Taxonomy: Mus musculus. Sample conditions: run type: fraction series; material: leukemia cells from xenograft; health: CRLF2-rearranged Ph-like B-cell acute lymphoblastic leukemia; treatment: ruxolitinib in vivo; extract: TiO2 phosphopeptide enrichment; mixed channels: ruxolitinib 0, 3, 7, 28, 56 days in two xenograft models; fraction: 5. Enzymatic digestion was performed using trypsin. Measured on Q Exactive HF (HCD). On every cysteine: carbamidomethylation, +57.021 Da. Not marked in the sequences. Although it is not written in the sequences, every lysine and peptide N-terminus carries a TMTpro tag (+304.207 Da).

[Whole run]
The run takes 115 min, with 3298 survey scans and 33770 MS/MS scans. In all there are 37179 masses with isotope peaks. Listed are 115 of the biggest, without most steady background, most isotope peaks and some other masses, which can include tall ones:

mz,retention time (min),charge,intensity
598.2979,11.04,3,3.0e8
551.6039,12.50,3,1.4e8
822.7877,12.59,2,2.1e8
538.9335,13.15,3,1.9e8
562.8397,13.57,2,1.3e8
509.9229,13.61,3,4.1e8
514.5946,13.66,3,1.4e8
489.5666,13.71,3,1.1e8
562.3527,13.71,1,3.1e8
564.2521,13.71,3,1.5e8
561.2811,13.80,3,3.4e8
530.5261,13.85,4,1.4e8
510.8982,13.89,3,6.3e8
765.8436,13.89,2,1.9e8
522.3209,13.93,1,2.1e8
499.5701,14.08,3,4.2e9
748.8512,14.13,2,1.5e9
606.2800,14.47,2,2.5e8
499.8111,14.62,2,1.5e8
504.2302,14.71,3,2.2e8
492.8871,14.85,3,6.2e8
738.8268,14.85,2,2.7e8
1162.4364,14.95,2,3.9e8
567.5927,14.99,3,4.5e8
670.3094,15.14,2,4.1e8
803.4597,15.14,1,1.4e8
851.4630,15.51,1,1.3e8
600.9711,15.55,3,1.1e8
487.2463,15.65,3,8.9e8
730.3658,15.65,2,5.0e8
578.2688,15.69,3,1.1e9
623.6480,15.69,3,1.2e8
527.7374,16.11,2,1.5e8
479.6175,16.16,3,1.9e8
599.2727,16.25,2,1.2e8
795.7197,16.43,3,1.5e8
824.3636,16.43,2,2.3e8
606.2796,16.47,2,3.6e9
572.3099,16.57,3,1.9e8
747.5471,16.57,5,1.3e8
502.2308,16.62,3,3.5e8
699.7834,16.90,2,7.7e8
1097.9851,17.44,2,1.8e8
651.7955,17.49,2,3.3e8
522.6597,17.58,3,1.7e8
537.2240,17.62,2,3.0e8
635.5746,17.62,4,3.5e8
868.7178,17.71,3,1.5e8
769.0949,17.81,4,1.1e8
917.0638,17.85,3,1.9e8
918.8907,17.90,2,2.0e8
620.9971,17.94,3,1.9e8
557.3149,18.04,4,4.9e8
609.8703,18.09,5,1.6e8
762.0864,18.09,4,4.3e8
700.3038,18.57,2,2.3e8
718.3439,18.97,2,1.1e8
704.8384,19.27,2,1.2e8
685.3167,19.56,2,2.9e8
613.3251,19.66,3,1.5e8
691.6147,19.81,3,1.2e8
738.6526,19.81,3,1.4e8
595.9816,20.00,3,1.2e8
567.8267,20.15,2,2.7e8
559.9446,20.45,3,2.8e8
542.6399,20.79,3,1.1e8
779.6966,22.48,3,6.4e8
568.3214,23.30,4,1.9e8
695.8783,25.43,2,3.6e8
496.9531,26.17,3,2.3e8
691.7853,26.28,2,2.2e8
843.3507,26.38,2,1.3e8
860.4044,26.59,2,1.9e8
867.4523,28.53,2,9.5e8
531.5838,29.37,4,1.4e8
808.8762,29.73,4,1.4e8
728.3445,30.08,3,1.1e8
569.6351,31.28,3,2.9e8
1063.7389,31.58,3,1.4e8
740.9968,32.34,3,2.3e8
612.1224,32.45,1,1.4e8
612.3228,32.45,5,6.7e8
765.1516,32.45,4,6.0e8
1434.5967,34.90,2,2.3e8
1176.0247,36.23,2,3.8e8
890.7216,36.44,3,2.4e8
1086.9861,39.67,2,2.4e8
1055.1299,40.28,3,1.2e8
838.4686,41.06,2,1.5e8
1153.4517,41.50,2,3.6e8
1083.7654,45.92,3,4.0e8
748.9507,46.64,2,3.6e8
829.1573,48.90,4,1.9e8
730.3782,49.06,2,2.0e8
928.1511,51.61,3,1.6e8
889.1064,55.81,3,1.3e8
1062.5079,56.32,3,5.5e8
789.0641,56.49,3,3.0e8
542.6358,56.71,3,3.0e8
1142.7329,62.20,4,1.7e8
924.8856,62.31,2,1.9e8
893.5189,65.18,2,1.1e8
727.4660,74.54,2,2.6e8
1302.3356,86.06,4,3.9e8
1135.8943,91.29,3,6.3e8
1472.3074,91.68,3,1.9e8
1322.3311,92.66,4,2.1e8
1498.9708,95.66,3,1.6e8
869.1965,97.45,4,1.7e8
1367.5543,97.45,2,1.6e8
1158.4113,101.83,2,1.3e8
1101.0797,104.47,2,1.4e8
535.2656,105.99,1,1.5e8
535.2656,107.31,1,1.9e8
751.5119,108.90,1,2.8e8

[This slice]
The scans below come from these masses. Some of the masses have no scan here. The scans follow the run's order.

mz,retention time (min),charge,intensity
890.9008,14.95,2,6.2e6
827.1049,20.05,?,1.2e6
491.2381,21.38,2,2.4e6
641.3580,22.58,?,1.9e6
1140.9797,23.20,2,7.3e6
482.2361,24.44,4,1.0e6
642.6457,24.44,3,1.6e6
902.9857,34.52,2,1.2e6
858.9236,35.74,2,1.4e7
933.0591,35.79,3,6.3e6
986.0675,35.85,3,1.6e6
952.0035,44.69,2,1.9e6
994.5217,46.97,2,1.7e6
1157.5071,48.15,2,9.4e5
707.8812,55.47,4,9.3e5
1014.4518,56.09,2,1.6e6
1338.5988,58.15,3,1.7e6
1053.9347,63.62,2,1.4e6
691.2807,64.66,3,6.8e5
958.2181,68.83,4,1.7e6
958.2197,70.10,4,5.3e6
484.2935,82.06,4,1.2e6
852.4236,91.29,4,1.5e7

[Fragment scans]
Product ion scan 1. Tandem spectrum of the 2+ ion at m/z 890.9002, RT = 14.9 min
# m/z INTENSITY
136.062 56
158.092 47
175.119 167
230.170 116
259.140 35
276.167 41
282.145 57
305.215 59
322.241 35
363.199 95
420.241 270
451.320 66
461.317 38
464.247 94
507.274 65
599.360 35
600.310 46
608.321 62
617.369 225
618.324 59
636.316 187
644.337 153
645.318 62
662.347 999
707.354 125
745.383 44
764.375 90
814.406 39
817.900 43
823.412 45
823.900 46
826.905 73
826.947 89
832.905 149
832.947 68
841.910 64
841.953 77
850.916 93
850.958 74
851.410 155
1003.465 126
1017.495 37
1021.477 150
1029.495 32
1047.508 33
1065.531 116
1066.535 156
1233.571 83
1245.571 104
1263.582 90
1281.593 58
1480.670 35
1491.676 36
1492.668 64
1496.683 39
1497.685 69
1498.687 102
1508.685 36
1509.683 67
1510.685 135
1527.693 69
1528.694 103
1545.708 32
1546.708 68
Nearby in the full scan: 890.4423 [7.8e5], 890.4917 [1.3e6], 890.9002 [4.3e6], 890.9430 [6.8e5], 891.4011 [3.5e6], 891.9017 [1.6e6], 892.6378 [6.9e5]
Candidate sequences:
  DSEAGSST(+79.97)PTTSTR - near certain
Peak annotations: 175.12 y1 | 276.17 y2 | 363.20 y3 | 464.25 y4 | 662.35 y6 | 420.24 b1 | 507.27 b2 | 636.32 b3 | 707.35 b4 | 764.38 b5 | 851.41 b6 | 158.09 y1-NH3 | 259.14 y2-NH3 | 644.34 y6-H2O | 645.32 y6-NH3 | 745.38 y7-H3PO4 | 1047.51 y11-H3PO4 | 1263.58 y13-H3PO4 | 1021.48 b8-H3PO4 | 608.32 a3 | 823.41 a6 | 841.91 prec-H3PO4²⁺ | 305.22 cleaved tag

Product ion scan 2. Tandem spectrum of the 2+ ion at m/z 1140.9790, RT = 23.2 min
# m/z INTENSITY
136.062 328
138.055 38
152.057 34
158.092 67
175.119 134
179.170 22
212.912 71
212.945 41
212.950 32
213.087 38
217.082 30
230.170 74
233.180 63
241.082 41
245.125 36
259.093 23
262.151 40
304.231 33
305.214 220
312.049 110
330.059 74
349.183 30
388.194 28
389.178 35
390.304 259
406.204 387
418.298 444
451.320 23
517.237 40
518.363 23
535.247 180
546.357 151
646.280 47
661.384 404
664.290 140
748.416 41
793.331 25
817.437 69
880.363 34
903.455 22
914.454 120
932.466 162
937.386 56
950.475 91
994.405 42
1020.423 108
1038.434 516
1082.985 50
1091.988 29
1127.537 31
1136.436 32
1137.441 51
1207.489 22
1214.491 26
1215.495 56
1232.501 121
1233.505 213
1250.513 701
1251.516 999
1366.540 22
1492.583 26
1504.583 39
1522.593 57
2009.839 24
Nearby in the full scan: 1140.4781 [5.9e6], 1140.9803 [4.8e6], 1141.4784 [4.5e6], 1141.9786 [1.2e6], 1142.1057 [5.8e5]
Candidate sequences: no reliable match

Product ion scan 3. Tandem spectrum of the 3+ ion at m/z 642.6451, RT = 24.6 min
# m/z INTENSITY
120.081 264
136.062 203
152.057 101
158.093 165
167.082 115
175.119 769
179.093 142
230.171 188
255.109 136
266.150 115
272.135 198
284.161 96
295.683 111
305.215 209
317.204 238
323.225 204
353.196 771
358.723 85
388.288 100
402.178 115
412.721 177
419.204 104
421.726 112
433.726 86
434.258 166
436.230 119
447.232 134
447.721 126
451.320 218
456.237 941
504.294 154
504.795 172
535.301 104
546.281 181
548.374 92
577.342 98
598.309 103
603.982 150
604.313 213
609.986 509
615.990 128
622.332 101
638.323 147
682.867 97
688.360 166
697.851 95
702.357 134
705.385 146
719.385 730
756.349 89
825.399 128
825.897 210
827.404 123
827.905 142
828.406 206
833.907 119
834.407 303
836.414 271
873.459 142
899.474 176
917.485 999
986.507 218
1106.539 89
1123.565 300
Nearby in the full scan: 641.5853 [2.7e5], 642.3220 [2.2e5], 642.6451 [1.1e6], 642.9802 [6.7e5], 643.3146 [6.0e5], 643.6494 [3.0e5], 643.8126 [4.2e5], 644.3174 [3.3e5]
Candidate sequences:
  ERDHS(+79.97)PTPSVFNR - near certain
Peak annotations: 175.12 y1 | 436.23 y3 | 535.30 y4 | 622.33 y5 | 719.39 y6 | 917.49 y8 | 434.26 b1 | 295.68 b2²⁺ | 705.39 b3 | 353.20 b3²⁺ | 421.73 b4²⁺ | 158.09 y1-NH3 | 272.14 y2-NH3 | 419.20 y3-NH3 | 702.36 y6-NH3 | 899.47 y8-H2O | 986.51 y9-H3PO4 | 1123.57 y10-H3PO4 | 697.85 y12-H3PO4²⁺ | 688.36 b3-NH3 | 412.72 b4-H2O²⁺ | 456.24 b5-H3PO4²⁺ | 609.99 prec-H3PO4³⁺ | 266.15 internal PSV-H2O | 284.16 internal PSV | 120.08 imm F | 305.22 cleaved tag

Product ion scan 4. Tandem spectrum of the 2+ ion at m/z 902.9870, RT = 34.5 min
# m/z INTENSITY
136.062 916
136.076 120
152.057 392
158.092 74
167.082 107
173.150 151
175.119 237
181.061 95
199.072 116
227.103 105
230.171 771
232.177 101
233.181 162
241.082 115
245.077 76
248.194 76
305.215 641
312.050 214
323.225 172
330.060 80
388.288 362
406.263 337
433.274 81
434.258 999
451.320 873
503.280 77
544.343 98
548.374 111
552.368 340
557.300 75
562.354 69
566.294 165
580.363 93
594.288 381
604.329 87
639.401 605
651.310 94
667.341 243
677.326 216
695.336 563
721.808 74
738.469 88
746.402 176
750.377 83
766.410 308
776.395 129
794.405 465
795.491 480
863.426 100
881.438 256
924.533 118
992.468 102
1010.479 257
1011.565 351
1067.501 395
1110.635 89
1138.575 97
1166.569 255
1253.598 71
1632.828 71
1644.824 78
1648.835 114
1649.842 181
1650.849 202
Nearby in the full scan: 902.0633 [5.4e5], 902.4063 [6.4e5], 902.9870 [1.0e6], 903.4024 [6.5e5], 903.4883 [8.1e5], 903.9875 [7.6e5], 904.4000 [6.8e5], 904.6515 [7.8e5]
Candidate sequences:
  ECTVSEGVSTK - near certain
Peak annotations: 451.32 y1 | 552.37 y2 | 639.40 y3 | 738.47 y4 | 795.49 y5 | 924.53 y6 | 1011.57 y7 | 1110.64 y8 | 434.26 b1 | 594.29 b2 | 695.34 b3 | 794.41 b4 | 881.44 b5 | 1010.48 b6 | 1067.50 b7 | 1166.57 b8 | 1253.60 b9 | 677.33 b3-H2O | 776.40 b4-H2O | 863.43 b5-H2O | 992.47 b6-H2O | 406.26 a1 | 566.29 a2 | 667.34 a3 | 766.41 a4 | 1138.58 a8 | 305.22 cleaved tag

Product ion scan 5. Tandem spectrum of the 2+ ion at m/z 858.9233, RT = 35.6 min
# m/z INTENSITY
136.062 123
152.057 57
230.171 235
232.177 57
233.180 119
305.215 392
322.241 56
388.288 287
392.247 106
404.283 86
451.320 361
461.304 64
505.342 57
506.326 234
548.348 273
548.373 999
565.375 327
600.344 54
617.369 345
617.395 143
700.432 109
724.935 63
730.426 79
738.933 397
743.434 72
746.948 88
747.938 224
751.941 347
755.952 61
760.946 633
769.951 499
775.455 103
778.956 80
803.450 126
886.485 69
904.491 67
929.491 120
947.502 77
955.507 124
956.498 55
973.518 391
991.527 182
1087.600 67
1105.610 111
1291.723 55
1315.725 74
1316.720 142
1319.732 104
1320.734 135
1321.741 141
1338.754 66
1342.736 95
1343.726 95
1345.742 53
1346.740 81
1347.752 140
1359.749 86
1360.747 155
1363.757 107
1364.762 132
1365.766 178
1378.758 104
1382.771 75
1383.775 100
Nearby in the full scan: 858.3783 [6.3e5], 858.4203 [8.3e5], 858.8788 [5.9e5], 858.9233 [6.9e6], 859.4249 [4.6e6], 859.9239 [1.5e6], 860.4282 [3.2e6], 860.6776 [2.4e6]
Candidate sequences:
  SRS(+79.97)WTS(+79.97)PK - likely
  SRSWT(+79.97)S(+79.97)PK - long shot
These differ only in where the modification sits.
Peak annotations (best match): 451.32 y1 | 548.37 y2 | 392.25 b1 | 548.35 b2 | 617.40 y3-H3PO4 | 617.37 b3-H3PO4 | 803.45 b4-H3PO4 | 904.49 b5-H3PO4 | 305.22 cleaved tag

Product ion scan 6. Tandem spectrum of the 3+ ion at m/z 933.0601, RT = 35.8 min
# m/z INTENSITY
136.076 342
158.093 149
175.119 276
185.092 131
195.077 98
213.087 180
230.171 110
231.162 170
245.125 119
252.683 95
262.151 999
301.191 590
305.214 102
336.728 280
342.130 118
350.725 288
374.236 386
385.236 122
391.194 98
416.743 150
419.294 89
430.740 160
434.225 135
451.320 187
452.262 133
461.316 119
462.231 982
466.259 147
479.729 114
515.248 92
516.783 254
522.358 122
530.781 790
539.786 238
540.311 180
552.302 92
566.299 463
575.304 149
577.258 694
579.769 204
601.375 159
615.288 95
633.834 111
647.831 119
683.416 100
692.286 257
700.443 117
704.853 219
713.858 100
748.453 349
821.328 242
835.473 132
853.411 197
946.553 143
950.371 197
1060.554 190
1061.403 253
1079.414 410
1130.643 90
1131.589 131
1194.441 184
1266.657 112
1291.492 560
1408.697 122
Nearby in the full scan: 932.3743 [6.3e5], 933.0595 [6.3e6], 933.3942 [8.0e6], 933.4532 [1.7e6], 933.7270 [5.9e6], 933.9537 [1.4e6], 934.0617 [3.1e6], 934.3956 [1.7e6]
Candidate sequences:
  RAS(+79.97)VCAEAYNPDEEEDDAESR - near certain
Peak annotations: 175.12 y1 | 262.15 y2 | 391.19 y3 | 462.23 y4 | 577.26 y5 | 692.29 y6 | 821.33 y7 | 950.37 y8 | 1079.41 y9 | 1194.44 y10 | 1291.49 y11 | 461.32 b1 | 231.16 b1²⁺ | 479.73 b5²⁺ | 515.25 b6²⁺ | 579.77 b7²⁺ | 615.29 b8²⁺ | 158.09 y1-NH3 | 245.13 y2-NH3 | 1061.40 y9-H2O | 601.38 b3-H3PO4 | 301.19 b3-H3PO4²⁺ | 700.44 b4-H3PO4 | 350.73 b4-H3PO4²⁺ | 430.74 b5-H3PO4²⁺ | 466.26 b6-H3PO4²⁺ | 1060.55 b7-H3PO4 | 530.78 b7-H3PO4²⁺ | 1131.59 b8-H3PO4 | 566.30 b8-H3PO4²⁺ | 647.83 b9-H3PO4²⁺ | 1408.70 b10-H3PO4 | 704.85 b10-H3PO4²⁺ | 185.09 internal PD-CO | 213.09 internal PD | 342.13 internal PDE | 136.08 imm Y | 305.21 cleaved tag

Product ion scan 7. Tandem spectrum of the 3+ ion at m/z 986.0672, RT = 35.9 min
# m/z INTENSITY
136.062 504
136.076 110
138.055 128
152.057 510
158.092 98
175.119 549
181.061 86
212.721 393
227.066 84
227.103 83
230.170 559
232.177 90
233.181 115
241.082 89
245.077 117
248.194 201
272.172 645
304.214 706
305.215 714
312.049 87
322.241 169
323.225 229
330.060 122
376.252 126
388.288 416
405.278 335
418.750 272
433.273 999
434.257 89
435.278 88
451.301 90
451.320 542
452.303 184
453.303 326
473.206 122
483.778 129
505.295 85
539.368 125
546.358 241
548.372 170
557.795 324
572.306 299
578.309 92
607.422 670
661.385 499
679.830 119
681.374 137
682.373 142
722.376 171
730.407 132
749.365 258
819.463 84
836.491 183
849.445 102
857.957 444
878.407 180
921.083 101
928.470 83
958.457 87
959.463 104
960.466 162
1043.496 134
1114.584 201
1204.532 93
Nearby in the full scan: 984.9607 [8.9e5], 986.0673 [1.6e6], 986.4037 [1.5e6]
Candidate sequences:
  QIDS(+79.97)S(+79.97)EDEDDEDYDNDKR - near certain
Peak annotations: 175.12 y1 | 607.42 y2 | 304.21 y2²⁺ | 836.49 y4 | 418.75 y4²⁺ | 1114.58 y6 | 557.80 y6²⁺ | 679.83 y8²⁺ | 433.27 b1 | 546.36 b2 | 661.39 b3 | 158.09 y1-NH3 | 819.46 y4-NH3 | 730.41 b4-H3PO4 | 405.28 a1 | 136.08 imm Y | 305.22 cleaved tag

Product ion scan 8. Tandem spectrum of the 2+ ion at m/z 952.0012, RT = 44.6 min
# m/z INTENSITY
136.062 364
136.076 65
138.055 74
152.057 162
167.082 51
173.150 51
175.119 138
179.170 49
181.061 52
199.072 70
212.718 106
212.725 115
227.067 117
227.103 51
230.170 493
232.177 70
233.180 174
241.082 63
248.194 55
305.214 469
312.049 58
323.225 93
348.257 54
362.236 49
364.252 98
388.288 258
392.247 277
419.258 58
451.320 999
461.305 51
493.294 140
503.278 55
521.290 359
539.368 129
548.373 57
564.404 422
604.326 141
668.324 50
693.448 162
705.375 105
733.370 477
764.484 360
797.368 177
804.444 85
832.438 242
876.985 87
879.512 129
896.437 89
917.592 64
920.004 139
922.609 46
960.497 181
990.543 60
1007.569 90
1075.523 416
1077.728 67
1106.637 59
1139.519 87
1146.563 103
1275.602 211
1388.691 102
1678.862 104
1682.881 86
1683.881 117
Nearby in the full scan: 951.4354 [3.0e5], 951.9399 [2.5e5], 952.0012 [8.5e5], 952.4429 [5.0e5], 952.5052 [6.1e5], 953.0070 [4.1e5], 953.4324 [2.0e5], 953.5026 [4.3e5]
Candidate sequences:
  SEM(+15.99)EVQDAELK - near certain
Peak annotations: 451.32 y1 | 564.40 y2 | 693.45 y3 | 764.48 y4 | 879.51 y5 | 1007.57 y6 | 1106.64 y7 | 392.25 b1 | 521.29 b2 | 668.32 b3 | 797.37 b4 | 896.44 b5 | 1139.52 b7 | 990.54 y6-NH3 | 503.28 b2-H2O | 604.33 b3-CH4SO | 733.37 b4-CH4SO | 832.44 b5-CH4SO | 960.50 b6-CH4SO | 1075.52 b7-CH4SO | 1146.56 b8-CH4SO | 1275.60 b9-CH4SO | 1388.69 b10-CH4SO | 364.25 a1 | 493.29 a2 | 920.00 prec-CH4SO²⁺ | 305.21 cleaved tag

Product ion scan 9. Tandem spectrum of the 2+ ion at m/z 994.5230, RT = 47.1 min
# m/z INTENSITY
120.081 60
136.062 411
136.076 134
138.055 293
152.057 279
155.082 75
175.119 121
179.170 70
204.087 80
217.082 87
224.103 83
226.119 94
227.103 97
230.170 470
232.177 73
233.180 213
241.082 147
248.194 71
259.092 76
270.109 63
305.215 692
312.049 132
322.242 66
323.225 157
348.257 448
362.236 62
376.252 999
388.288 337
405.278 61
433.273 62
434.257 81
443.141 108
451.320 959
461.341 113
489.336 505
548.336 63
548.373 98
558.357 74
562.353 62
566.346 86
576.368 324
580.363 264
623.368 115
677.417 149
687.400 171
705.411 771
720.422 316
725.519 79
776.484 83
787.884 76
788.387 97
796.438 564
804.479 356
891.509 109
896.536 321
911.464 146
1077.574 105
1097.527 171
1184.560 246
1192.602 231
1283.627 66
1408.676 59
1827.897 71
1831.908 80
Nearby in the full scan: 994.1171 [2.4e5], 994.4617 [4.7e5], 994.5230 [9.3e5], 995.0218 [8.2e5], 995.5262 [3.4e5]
Candidate sequences:
  ALSEVSGEDSEEK - near certain
Peak annotations: 451.32 y1 | 580.36 y2 | 796.44 y4 | 911.46 y5 | 1097.53 y7 | 1184.56 y8 | 1283.63 y9 | 376.25 b1 | 489.34 b2 | 576.37 b3 | 705.41 b4 | 804.48 b5 | 891.51 b6 | 1077.57 b8 | 1192.60 b9 | 1408.68 b11 | 562.35 y2-H2O | 558.36 b3-H2O | 687.40 b4-H2O | 348.26 a1 | 461.34 a2 | 548.37 a3 | 677.42 a4 | 776.48 a5 | 217.08 internal SE | 241.08 internal EE-H2O | 259.09 internal EE | 305.22 cleaved tag

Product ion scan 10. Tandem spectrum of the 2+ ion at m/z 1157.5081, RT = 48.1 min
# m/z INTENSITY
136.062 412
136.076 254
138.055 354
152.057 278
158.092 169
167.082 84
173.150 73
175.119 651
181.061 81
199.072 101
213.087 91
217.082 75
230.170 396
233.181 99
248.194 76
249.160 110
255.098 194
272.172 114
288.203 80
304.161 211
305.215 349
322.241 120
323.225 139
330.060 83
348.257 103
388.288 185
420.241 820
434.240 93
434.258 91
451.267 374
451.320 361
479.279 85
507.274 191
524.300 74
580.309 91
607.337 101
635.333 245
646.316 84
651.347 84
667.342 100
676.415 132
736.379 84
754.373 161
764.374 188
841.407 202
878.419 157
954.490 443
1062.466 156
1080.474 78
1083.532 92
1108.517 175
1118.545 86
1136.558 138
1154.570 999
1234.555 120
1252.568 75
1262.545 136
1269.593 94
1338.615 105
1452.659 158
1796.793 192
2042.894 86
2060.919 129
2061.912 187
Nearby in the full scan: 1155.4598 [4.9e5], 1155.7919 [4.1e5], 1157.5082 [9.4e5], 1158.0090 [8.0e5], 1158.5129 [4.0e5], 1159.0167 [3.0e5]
Candidate sequences:
  DSQENS(+79.97)DAELSSSEYIR - near certain
Peak annotations: 175.12 y1 | 288.20 y2 | 451.27 y3 | 580.31 y4 | 667.34 y5 | 754.37 y6 | 841.41 y7 | 954.49 y8 | 1083.53 y9 | 1154.57 y10 | 1269.59 y11 | 420.24 b1 | 507.27 b2 | 635.33 b3 | 764.37 b4 | 878.42 b5 | 158.09 y1-NH3 | 434.24 y3-NH3 | 1136.56 y10-H2O | 1252.57 y11-NH3 | 1338.62 y12-H3PO4 | 1452.66 y13-H3PO4 | 1796.79 y16-H3PO4 | 1062.47 b7-H3PO4 | 1262.55 b9-H3PO4 | 479.28 a2 | 607.34 a3 | 736.38 a4 | 1108.52 prec-H3PO4²⁺ | 199.07 internal SE-H2O | 217.08 internal SE | 136.08 imm Y | 305.22 cleaved tag

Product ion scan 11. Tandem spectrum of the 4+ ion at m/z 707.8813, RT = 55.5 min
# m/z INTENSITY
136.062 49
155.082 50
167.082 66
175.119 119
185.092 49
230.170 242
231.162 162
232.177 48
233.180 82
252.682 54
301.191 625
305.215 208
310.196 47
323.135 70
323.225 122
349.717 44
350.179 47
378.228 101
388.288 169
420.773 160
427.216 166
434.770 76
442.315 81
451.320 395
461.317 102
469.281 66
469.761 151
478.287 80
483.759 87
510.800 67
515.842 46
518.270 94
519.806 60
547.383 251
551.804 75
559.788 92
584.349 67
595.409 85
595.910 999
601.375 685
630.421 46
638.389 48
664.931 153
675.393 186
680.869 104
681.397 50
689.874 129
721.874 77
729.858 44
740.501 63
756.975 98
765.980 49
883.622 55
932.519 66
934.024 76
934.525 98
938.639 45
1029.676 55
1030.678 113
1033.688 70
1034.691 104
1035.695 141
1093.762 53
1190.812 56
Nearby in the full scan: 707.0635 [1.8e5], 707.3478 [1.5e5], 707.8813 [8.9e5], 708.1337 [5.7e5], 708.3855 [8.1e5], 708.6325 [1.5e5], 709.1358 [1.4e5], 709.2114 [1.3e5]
Candidate sequences:
  RAS(+79.97)PGLSM(+15.99)PSSS(+79.97)PPIKK - very likely
Peak annotations: 451.32 y1 | 883.62 y2 | 442.32 y2²⁺ | 1093.76 y4 | 547.38 y4²⁺ | 1190.81 y5 | 595.91 y5²⁺ | 461.32 b1 | 231.16 b1²⁺ | 350.18 b3²⁺ | 427.22 b5²⁺ | 483.76 b6²⁺ | 630.42 y6-H3PO4²⁺ | 765.98 y9-H3PO4²⁺ | 601.38 b3-H3PO4 | 301.19 b3-H3PO4²⁺ | 349.72 b4-H3PO4²⁺ | 378.23 b5-H3PO4²⁺ | 434.77 b6-H3PO4²⁺ | 478.29 b7-H3PO4²⁺ | 518.27 b7-H2O²⁺ | 551.80 b8-H3PO4²⁺ | 155.08 internal PG | 167.08 internal PS-H2O | 185.09 internal PS | 740.50 internal PPIK | 305.22 cleaved tag

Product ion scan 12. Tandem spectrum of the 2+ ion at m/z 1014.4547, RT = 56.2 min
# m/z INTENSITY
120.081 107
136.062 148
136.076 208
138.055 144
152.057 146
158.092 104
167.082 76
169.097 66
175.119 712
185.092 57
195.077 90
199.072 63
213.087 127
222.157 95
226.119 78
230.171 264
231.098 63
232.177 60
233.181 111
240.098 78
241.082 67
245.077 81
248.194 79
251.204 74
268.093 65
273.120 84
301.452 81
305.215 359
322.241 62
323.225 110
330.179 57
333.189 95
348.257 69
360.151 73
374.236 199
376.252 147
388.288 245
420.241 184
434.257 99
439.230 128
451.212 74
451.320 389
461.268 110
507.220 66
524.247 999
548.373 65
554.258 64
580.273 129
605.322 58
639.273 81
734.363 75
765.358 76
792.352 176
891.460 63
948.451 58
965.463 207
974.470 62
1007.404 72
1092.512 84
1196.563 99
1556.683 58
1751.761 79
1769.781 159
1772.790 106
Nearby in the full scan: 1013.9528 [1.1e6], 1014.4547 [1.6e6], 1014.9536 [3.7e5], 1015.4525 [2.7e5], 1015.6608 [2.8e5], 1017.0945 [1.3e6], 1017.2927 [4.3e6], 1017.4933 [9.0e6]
Candidate sequences:
  S(+79.97)SGSETEQVVDFSDR via the M+1 peak - likely
  SS(+79.97)GSETEQVVDFSDR via the M+1 peak - long shot
  SSGS(+79.97)ETEQVVDFSDR via the M+1 peak - long shot
These differ only in where the modification sits.
Peak annotations (best match): 175.12 y1 | 524.25 y4 | 639.27 y5 | 965.46 y8 | 158.09 y1-NH3 | 273.12 y2-NH3 | 360.15 y3-NH3 | 507.22 y4-NH3 | 948.45 y8-NH3 | 461.27 b2-H3PO4 | 605.32 b4-H3PO4 | 734.36 b5-H3PO4 | 1092.51 b8-H3PO4 | 120.08 imm F | 305.22 cleaved tag

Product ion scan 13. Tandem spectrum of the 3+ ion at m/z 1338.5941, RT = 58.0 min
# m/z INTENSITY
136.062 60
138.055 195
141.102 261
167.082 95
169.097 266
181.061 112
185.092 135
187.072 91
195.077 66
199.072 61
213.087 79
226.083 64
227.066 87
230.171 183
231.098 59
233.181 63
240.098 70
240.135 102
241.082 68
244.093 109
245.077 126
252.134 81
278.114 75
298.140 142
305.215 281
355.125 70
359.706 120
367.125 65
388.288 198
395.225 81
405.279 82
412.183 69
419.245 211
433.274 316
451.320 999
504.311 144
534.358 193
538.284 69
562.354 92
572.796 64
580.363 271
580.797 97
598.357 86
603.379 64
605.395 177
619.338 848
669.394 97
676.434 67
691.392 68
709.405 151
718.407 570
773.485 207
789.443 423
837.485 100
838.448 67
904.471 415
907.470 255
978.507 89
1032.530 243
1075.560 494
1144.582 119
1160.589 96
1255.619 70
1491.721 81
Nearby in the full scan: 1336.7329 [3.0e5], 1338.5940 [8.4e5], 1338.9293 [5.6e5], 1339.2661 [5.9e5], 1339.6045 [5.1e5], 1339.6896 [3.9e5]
Candidate sequences:
  QADVADQQTTELPAENGETENQS(+79.97)PAS(+79.97)EEEK - very likely
Peak annotations: 451.32 y1 | 580.36 y2 | 709.41 y3 | 838.45 y4 | 433.27 b1 | 504.31 b2 | 619.34 b3 | 718.41 b4 | 789.44 b5 | 904.47 b6 | 1032.53 b7 | 1160.59 b8 | 1491.72 b11 | 562.35 y2-H2O | 691.39 y3-H2O | 907.47 y5-H3PO4 | 978.51 y6-H3PO4 | 1075.56 y7-H3PO4 | 538.28 y7-H3PO4²⁺ | 405.28 a1 | 141.10 internal PA-CO | 169.10 internal PA | 187.07 internal AD | 213.09 internal TE-H2O | 231.10 internal TE | 244.09 internal DQ | 298.14 internal PAE | 412.18 internal PAEN | 305.22 cleaved tag

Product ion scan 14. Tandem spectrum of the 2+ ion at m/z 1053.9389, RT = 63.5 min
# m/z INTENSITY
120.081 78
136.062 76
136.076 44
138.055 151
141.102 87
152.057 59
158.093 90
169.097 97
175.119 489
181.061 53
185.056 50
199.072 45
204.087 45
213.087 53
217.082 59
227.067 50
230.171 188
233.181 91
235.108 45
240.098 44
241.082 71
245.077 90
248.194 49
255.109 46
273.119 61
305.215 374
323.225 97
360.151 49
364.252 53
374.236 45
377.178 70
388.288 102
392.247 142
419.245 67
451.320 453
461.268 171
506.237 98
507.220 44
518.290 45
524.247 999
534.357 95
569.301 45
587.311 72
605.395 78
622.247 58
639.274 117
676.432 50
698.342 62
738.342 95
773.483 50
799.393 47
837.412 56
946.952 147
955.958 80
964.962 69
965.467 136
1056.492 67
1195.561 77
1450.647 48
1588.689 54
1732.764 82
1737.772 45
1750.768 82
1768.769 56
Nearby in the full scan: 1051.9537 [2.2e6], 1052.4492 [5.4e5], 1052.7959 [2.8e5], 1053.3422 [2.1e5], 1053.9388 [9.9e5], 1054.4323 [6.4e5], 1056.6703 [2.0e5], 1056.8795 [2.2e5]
Candidate sequences:
  SS(+79.97)GS(+79.97)ETEQVVDFSDR - very likely
Peak annotations: 175.12 y1 | 377.18 y3 | 524.25 y4 | 639.27 y5 | 738.34 y6 | 837.41 y7 | 965.47 y8 | 1195.56 y10 | 392.25 b1 | 158.09 y1-NH3 | 273.12 y2-NH3 | 360.15 y3-NH3 | 506.24 y4-H2O | 507.22 y4-NH3 | 622.25 y5-NH3 | 1450.65 y13-H3PO4 | 461.27 b2-H3PO4 | 518.29 b3-H3PO4 | 364.25 a1 | 235.11 internal FS | 120.08 imm F | 305.22 cleaved tag

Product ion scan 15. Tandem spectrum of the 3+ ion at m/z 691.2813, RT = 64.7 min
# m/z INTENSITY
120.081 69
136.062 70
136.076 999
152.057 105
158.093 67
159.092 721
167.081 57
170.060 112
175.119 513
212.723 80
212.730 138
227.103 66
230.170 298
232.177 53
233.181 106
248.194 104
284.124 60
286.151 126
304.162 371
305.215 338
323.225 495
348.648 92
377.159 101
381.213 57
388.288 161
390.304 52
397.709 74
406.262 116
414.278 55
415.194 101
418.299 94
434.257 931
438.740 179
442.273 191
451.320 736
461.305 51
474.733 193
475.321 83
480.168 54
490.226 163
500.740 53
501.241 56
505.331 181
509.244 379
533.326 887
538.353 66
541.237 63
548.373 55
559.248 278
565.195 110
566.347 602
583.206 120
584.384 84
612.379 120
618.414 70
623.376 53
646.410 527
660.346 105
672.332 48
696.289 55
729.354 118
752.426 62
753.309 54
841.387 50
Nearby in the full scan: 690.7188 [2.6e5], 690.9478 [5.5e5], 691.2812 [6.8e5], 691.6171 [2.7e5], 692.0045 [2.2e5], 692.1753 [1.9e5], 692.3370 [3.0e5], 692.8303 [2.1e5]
Candidate sequences: unassigned

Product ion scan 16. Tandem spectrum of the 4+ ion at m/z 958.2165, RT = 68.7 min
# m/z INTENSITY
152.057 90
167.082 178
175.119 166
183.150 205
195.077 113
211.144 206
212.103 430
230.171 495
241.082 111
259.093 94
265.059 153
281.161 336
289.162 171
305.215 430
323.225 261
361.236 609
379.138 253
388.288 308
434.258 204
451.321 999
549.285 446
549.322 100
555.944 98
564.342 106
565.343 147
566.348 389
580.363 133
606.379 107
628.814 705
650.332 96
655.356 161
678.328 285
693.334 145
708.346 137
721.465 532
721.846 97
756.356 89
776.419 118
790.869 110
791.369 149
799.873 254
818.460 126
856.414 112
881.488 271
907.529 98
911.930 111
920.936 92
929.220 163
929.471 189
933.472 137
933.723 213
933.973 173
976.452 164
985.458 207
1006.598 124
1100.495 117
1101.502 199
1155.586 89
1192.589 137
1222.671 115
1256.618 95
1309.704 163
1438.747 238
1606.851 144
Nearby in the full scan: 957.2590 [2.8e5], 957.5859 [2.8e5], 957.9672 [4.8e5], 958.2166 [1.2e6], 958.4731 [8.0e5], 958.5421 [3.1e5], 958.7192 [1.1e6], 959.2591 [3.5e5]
Candidate sequences:
  EDEIRGHDEGS(+79.97)SLEEPLIESSEVADNRK via the M+1 peak - very likely
  EDEIRGHDEGSS(+79.97)LEEPLIESSEVADNRK via the M+1 peak - long shot
These differ only in where the modification sits.
Peak annotations (best match): 451.32 y1 | 721.47 y3 | 361.24 y3²⁺ | 907.53 y5 | 1006.60 y6 | 1222.67 y8 | 1309.70 y9 | 655.36 y9²⁺ | 1438.75 y10 | 776.42 y11²⁺ | 881.49 y13²⁺ | 434.26 b1 | 549.29 b2 | 678.33 b3 | 1256.62 b8 | 628.81 b8²⁺ | 693.33 b9²⁺ | 721.85 b10²⁺ | 756.36 b11-H3PO4²⁺ | 799.87 b12-H3PO4²⁺ | 856.41 b13-H3PO4²⁺ | 920.94 b14-H3PO4²⁺ | 985.46 b15-H3PO4²⁺ | 650.33 a3 | 933.47 prec-H3PO4⁴⁺ | 183.15 internal PL-CO | 211.14 internal PL | 241.08 internal EE-H2O | 259.09 internal EE | 305.22 cleaved tag | 933.72 prec-H3PO4⁴⁺ M+1 | 933.97 prec-H3PO4⁴⁺ M+2

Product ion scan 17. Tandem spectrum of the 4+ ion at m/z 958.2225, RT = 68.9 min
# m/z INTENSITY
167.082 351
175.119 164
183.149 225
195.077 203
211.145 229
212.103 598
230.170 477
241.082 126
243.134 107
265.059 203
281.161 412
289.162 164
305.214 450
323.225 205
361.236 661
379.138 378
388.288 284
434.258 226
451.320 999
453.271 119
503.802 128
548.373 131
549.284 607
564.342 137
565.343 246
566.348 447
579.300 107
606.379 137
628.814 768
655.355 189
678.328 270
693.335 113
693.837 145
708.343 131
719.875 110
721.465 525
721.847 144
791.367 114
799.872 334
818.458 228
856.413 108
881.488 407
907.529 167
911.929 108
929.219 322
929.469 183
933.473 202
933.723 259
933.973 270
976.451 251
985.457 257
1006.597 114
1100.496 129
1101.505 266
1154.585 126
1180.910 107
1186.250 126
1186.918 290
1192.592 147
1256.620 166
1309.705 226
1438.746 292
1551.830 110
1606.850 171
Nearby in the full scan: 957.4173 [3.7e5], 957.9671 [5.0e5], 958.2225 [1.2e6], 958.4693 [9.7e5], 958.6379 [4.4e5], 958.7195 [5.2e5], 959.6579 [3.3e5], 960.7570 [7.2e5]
Candidate sequences:
  EDEIRGHDEGSS(+79.97)LEEPLIESSEVADNRK via the M+1 peak - likely
  EDEIRGHDEGS(+79.97)SLEEPLIESSEVADNRK via the M+1 peak - long shot
These differ only in where the modification sits.
Peak annotations (best match): 451.32 y1 | 721.47 y3 | 361.24 y3²⁺ | 907.53 y5 | 1006.60 y6 | 503.80 y6²⁺ | 1309.71 y9 | 655.36 y9²⁺ | 1438.75 y10 | 719.88 y10²⁺ | 1551.83 y11 | 881.49 y13²⁺ | 434.26 b1 | 549.28 b2 | 678.33 b3 | 1256.62 b8 | 628.81 b8²⁺ | 693.34 b9²⁺ | 721.85 b10²⁺ | 799.87 b12-H3PO4²⁺ | 856.41 b13-H3PO4²⁺ | 985.46 b15-H3PO4²⁺ | 933.47 prec-H3PO4⁴⁺ | 183.15 internal PL-CO | 211.15 internal PL | 243.13 internal EI | 453.27 internal EPLI | 305.21 cleaved tag | 693.84 b9²⁺ M+1 | 933.72 prec-H3PO4⁴⁺ M+1 | 933.97 prec-H3PO4⁴⁺ M+2

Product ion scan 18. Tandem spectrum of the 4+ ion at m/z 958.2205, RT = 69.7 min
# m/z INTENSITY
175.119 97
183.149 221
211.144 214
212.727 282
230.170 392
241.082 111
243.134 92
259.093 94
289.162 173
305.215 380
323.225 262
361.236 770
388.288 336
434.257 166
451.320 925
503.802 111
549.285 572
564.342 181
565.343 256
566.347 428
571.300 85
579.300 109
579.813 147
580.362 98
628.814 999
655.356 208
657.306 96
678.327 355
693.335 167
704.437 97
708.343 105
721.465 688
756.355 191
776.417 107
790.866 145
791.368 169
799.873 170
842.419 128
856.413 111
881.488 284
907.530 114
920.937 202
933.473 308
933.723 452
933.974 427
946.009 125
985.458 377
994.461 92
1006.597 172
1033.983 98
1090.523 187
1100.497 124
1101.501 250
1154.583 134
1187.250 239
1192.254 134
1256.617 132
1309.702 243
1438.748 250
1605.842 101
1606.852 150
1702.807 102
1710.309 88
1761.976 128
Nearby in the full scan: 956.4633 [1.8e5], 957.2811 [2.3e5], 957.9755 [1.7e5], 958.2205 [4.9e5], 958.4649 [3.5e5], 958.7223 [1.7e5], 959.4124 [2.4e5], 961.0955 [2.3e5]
Candidate sequences:
  EDEIRGHDEGS(+79.97)SLEEPLIESSEVADNRK via the M+1 peak - very likely
  EDEIRGHDEGSS(+79.97)LEEPLIESSEVADNRK via the M+1 peak - long shot
These differ only in where the modification sits.
Peak annotations (best match): 451.32 y1 | 721.47 y3 | 361.24 y3²⁺ | 907.53 y5 | 1006.60 y6 | 503.80 y6²⁺ | 1309.70 y9 | 655.36 y9²⁺ | 1438.75 y10 | 776.42 y11²⁺ | 1761.98 y13 | 881.49 y13²⁺ | 946.01 y14²⁺ | 434.26 b1 | 549.29 b2 | 678.33 b3 | 571.30 b7²⁺ | 1256.62 b8 | 628.81 b8²⁺ | 693.34 b9²⁺ | 704.44 y3-NH3 | 756.36 b11-H3PO4²⁺ | 799.87 b12-H3PO4²⁺ | 856.41 b13-H3PO4²⁺ | 920.94 b14-H3PO4²⁺ | 985.46 b15-H3PO4²⁺ | 1033.98 b16-H3PO4²⁺ | 1090.52 b17-H3PO4²⁺ | 933.47 prec-H3PO4⁴⁺ | 183.15 internal PL-CO | 211.14 internal PL | 241.08 internal EE-H2O | 243.13 internal EI | 259.09 internal EE | 305.22 cleaved tag | 933.72 prec-H3PO4⁴⁺ M+1 | 933.97 prec-H3PO4⁴⁺ M+2

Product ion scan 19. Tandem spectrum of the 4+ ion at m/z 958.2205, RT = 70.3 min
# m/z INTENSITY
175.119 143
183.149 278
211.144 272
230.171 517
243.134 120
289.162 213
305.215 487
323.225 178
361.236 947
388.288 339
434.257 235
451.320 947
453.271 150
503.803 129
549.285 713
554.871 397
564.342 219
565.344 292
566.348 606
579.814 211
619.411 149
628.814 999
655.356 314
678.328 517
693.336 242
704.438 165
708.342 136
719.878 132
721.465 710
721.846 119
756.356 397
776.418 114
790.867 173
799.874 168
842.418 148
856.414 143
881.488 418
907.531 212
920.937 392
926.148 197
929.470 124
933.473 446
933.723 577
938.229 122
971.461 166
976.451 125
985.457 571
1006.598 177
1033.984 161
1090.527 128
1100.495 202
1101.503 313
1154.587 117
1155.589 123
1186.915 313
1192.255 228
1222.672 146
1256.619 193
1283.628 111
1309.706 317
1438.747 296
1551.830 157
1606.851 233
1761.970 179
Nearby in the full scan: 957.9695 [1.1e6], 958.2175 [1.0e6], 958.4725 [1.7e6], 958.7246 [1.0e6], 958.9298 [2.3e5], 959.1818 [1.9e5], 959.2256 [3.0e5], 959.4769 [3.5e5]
Candidate sequences:
  EDEIRGHDEGS(+79.97)SLEEPLIESSEVADNRK via the M+1 peak - likely
  EDEIRGHDEGSS(+79.97)LEEPLIESSEVADNRK via the M+1 peak - long shot
These differ only in where the modification sits.
Peak annotations (best match): 451.32 y1 | 721.47 y3 | 361.24 y3²⁺ | 907.53 y5 | 1006.60 y6 | 503.80 y6²⁺ | 1222.67 y8 | 1309.71 y9 | 655.36 y9²⁺ | 1438.75 y10 | 719.88 y10²⁺ | 1551.83 y11 | 776.42 y11²⁺ | 1761.97 y13 | 881.49 y13²⁺ | 434.26 b1 | 549.29 b2 | 678.33 b3 | 1256.62 b8 | 628.81 b8²⁺ | 693.34 b9²⁺ | 721.85 b10²⁺ | 704.44 y3-NH3 | 756.36 b11-H3PO4²⁺ | 799.87 b12-H3PO4²⁺ | 856.41 b13-H3PO4²⁺ | 920.94 b14-H3PO4²⁺ | 985.46 b15-H3PO4²⁺ | 1033.98 b16-H3PO4²⁺ | 1090.53 b17-H3PO4²⁺ | 933.47 prec-H3PO4⁴⁺ | 183.15 internal PL-CO | 211.14 internal PL | 243.13 internal EI | 453.27 internal EPLI | 305.22 cleaved tag | 933.72 prec-H3PO4⁴⁺ M+1

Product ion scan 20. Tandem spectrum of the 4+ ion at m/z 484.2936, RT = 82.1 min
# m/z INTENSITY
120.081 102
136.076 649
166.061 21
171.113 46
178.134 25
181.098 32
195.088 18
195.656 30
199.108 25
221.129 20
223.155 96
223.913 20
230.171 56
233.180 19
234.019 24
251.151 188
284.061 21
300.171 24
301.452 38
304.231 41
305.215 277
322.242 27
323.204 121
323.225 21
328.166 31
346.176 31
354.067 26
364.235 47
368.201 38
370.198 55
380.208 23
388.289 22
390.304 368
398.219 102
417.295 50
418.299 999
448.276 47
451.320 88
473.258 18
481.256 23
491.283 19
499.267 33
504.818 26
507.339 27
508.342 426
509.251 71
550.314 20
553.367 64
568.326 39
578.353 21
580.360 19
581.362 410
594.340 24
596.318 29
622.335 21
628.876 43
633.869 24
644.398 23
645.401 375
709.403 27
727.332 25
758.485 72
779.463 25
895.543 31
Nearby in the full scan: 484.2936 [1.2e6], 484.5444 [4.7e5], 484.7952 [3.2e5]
Candidate sequences:
  IYPTFLHLHGK - near certain
Peak annotations: 451.32 y1 | 508.34 y2 | 645.40 y3 | 323.20 y3²⁺ | 758.49 y4 | 895.54 y5 | 448.28 y5²⁺ | 504.82 y6²⁺ | 578.35 y7²⁺ | 628.88 y8²⁺ | 418.30 b1 | 581.36 b2 | 779.46 b4 | 390.30 a1 | 553.37 a2 | 171.11 internal PT-CO | 181.10 internal PT-H2O | 195.09 internal HG | 199.11 internal PT | 223.16 internal LH-CO | 251.15 internal LH | 328.17 internal PTF-H2O | 346.18 internal PTF | 364.24 internal LHL | 398.22 internal FLH | 499.27 internal TFLH | 596.32 internal PTFLH | 709.40 internal PTFLHL | 120.08 imm F | 136.08 imm Y | 305.22 cleaved tag

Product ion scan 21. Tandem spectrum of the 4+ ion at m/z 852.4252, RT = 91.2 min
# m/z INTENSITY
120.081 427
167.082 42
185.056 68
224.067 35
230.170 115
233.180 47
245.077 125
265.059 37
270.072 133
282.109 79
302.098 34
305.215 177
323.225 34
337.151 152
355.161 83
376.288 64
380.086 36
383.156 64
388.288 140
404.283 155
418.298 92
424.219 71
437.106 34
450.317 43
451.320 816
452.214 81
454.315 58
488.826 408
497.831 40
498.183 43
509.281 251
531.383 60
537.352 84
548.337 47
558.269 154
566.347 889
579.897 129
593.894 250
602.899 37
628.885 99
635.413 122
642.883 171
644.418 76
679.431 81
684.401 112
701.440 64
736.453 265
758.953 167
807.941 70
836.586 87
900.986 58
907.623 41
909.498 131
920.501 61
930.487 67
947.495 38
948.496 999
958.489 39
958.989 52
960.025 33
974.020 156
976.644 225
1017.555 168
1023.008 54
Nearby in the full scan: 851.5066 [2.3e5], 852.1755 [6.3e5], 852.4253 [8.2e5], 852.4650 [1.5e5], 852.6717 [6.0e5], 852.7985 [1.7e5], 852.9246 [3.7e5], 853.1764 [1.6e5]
Candidate sequences:
  VKAS(+79.97)PITNDGEDEFVPS(+79.97)DGLDK via the M+1 peak - near certain
Peak annotations: 451.32 y1 | 566.35 y2 | 679.43 y3 | 736.45 y4 | 558.27 y7²⁺ | 404.28 b1 | 836.59 b2 | 907.62 b3 | 454.32 b3²⁺ | 642.88 b6²⁺ | 807.94 b9²⁺ | 958.49 b12²⁺ | 1023.01 b13²⁺ | 548.34 y2-H2O | 920.50 y6-H3PO4 | 1017.56 y7-H3PO4 | 509.28 y7-H3PO4²⁺ | 976.64 b4-H3PO4 | 488.83 b4-H3PO4²⁺ | 537.35 b5-H3PO4²⁺ | 593.89 b6-H3PO4²⁺ | 644.42 b7-H3PO4²⁺ | 684.40 b7-H2O²⁺ | 701.44 b8-H3PO4²⁺ | 758.95 b9-H3PO4²⁺ | 909.50 b12-H3PO4²⁺ | 974.02 b13-H3PO4²⁺ | 376.29 a1 | 245.08 internal ED | 265.06 internal S(+79.97)P | 302.10 internal DGE | 380.09 internal PS(+79.97)D | 437.11 internal PS(+79.97)DG | 120.08 imm F | 305.22 cleaved tag | 958.99 b12²⁺ M+1

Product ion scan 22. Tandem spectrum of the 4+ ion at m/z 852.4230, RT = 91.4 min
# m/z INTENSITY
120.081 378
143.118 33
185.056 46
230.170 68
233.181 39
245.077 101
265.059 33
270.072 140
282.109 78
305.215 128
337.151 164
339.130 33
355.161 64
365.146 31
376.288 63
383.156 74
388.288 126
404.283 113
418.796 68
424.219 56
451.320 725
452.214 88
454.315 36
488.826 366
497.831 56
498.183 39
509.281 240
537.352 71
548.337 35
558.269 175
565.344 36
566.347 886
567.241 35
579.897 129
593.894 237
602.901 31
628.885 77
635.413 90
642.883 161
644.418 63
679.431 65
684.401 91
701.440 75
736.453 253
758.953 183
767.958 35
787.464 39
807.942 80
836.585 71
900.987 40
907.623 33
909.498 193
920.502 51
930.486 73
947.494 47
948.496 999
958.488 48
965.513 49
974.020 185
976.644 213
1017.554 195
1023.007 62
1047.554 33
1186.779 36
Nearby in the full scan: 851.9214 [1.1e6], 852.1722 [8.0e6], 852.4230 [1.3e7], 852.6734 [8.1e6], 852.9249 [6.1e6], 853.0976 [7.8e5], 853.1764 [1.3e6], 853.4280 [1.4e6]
Candidate sequences:
  VKAS(+79.97)PITNDGEDEFVPS(+79.97)DGLDK via the M+1 peak - near certain
Peak annotations: 451.32 y1 | 566.35 y2 | 679.43 y3 | 736.45 y4 | 558.27 y7²⁺ | 404.28 b1 | 836.59 b2 | 418.80 b2²⁺ | 907.62 b3 | 454.32 b3²⁺ | 642.88 b6²⁺ | 807.94 b9²⁺ | 958.49 b12²⁺ | 1023.01 b13²⁺ | 548.34 y2-H2O | 920.50 y6-H3PO4 | 1017.55 y7-H3PO4 | 509.28 y7-H3PO4²⁺ | 976.64 b4-H3PO4 | 488.83 b4-H3PO4²⁺ | 537.35 b5-H3PO4²⁺ | 1186.78 b6-H3PO4 | 593.89 b6-H3PO4²⁺ | 644.42 b7-H3PO4²⁺ | 684.40 b7-H2O²⁺ | 701.44 b8-H3PO4²⁺ | 758.95 b9-H3PO4²⁺ | 787.46 b10-H3PO4²⁺ | 909.50 b12-H3PO4²⁺ | 974.02 b13-H3PO4²⁺ | 1047.55 b14-H3PO4²⁺ | 376.29 a1 | 245.08 internal ED | 265.06 internal S(+79.97)P | 120.08 imm F | 305.22 cleaved tag

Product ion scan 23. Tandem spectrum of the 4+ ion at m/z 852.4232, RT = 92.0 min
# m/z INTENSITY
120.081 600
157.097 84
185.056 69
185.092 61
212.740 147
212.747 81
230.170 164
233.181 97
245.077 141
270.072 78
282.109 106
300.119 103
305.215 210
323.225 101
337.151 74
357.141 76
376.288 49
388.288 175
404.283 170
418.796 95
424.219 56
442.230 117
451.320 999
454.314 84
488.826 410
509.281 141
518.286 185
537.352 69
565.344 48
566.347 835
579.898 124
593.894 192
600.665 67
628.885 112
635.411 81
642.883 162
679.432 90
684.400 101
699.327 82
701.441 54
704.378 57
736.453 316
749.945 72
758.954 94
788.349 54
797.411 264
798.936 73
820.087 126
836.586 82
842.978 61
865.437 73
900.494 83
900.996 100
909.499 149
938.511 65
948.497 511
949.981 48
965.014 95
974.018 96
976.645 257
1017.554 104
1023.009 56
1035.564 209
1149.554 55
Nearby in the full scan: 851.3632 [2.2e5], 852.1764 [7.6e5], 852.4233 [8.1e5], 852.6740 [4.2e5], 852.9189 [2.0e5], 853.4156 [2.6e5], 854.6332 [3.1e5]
Candidate sequences:
  VKAS(+79.97)PITNDGEDEFVPS(+79.97)DGLDK via the M+1 peak - toss-up
  VKAS(+79.97)PIT(+79.97)NDGEDEFVPSDGLDK via the M+1 peak - toss-up
These differ only in where the modification sits.
Peak annotations (best match): 451.32 y1 | 566.35 y2 | 679.43 y3 | 736.45 y4 | 404.28 b1 | 836.59 b2 | 418.80 b2²⁺ | 454.31 b3²⁺ | 642.88 b6²⁺ | 1023.01 b13²⁺ | 1017.55 y7-H3PO4 | 509.28 y7-H3PO4²⁺ | 976.65 b4-H3PO4 | 488.83 b4-H3PO4²⁺ | 537.35 b5-H3PO4²⁺ | 593.89 b6-H3PO4²⁺ | 684.40 b7-H2O²⁺ | 701.44 b8-H3PO4²⁺ | 758.95 b9-H3PO4²⁺ | 798.94 b9-H2O²⁺ | 909.50 b12-H3PO4²⁺ | 949.98 b12-NH3²⁺ | 974.02 b13-H3PO4²⁺ | 376.29 a1 | 245.08 internal ED | 120.08 imm F | 305.22 cleaved tag

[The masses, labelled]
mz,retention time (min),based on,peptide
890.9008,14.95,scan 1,DSEAGSST(+79.97)PTTSTR
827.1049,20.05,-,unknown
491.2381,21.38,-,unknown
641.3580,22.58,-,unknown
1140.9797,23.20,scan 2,unknown
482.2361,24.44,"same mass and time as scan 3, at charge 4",ERDHS(+79.97)PTPSVFNR
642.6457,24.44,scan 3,ERDHS(+79.97)PTPSVFNR
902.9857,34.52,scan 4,ECTVSEGVSTK
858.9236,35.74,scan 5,SRS(+79.97)WTS(+79.97)PK (site uncertain)
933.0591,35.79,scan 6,RAS(+79.97)VCAEAYNPDEEEDDAESR
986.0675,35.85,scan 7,QIDS(+79.97)S(+79.97)EDEDDEDYDNDKR
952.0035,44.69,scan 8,SEM(+15.99)EVQDAELK
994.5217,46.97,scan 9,ALSEVSGEDSEEK
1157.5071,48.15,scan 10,DSQENS(+79.97)DAELSSSEYIR
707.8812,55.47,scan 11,RAS(+79.97)PGLSM(+15.99)PSSS(+79.97)PPIKK
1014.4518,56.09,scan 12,S(+79.97)SGSETEQVVDFSDR via the M+1 peak (site uncertain)
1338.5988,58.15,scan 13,QADVADQQTTELPAENGETENQS(+79.97)PAS(+79.97)EEEK
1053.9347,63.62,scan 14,SS(+79.97)GS(+79.97)ETEQVVDFSDR
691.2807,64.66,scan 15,unknown
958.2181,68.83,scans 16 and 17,EDEIRGHDEGS(+79.97)SLEEPLIESSEVADNRK via the M+1 peak (site uncertain)
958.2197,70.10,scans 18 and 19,EDEIRGHDEGS(+79.97)SLEEPLIESSEVADNRK via the M+1 peak (site uncertain)
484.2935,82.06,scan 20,IYPTFLHLHGK
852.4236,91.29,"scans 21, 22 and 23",VKAS(+79.97)PITNDGEDEFVPS(+79.97)DGLDK via the M+1 peak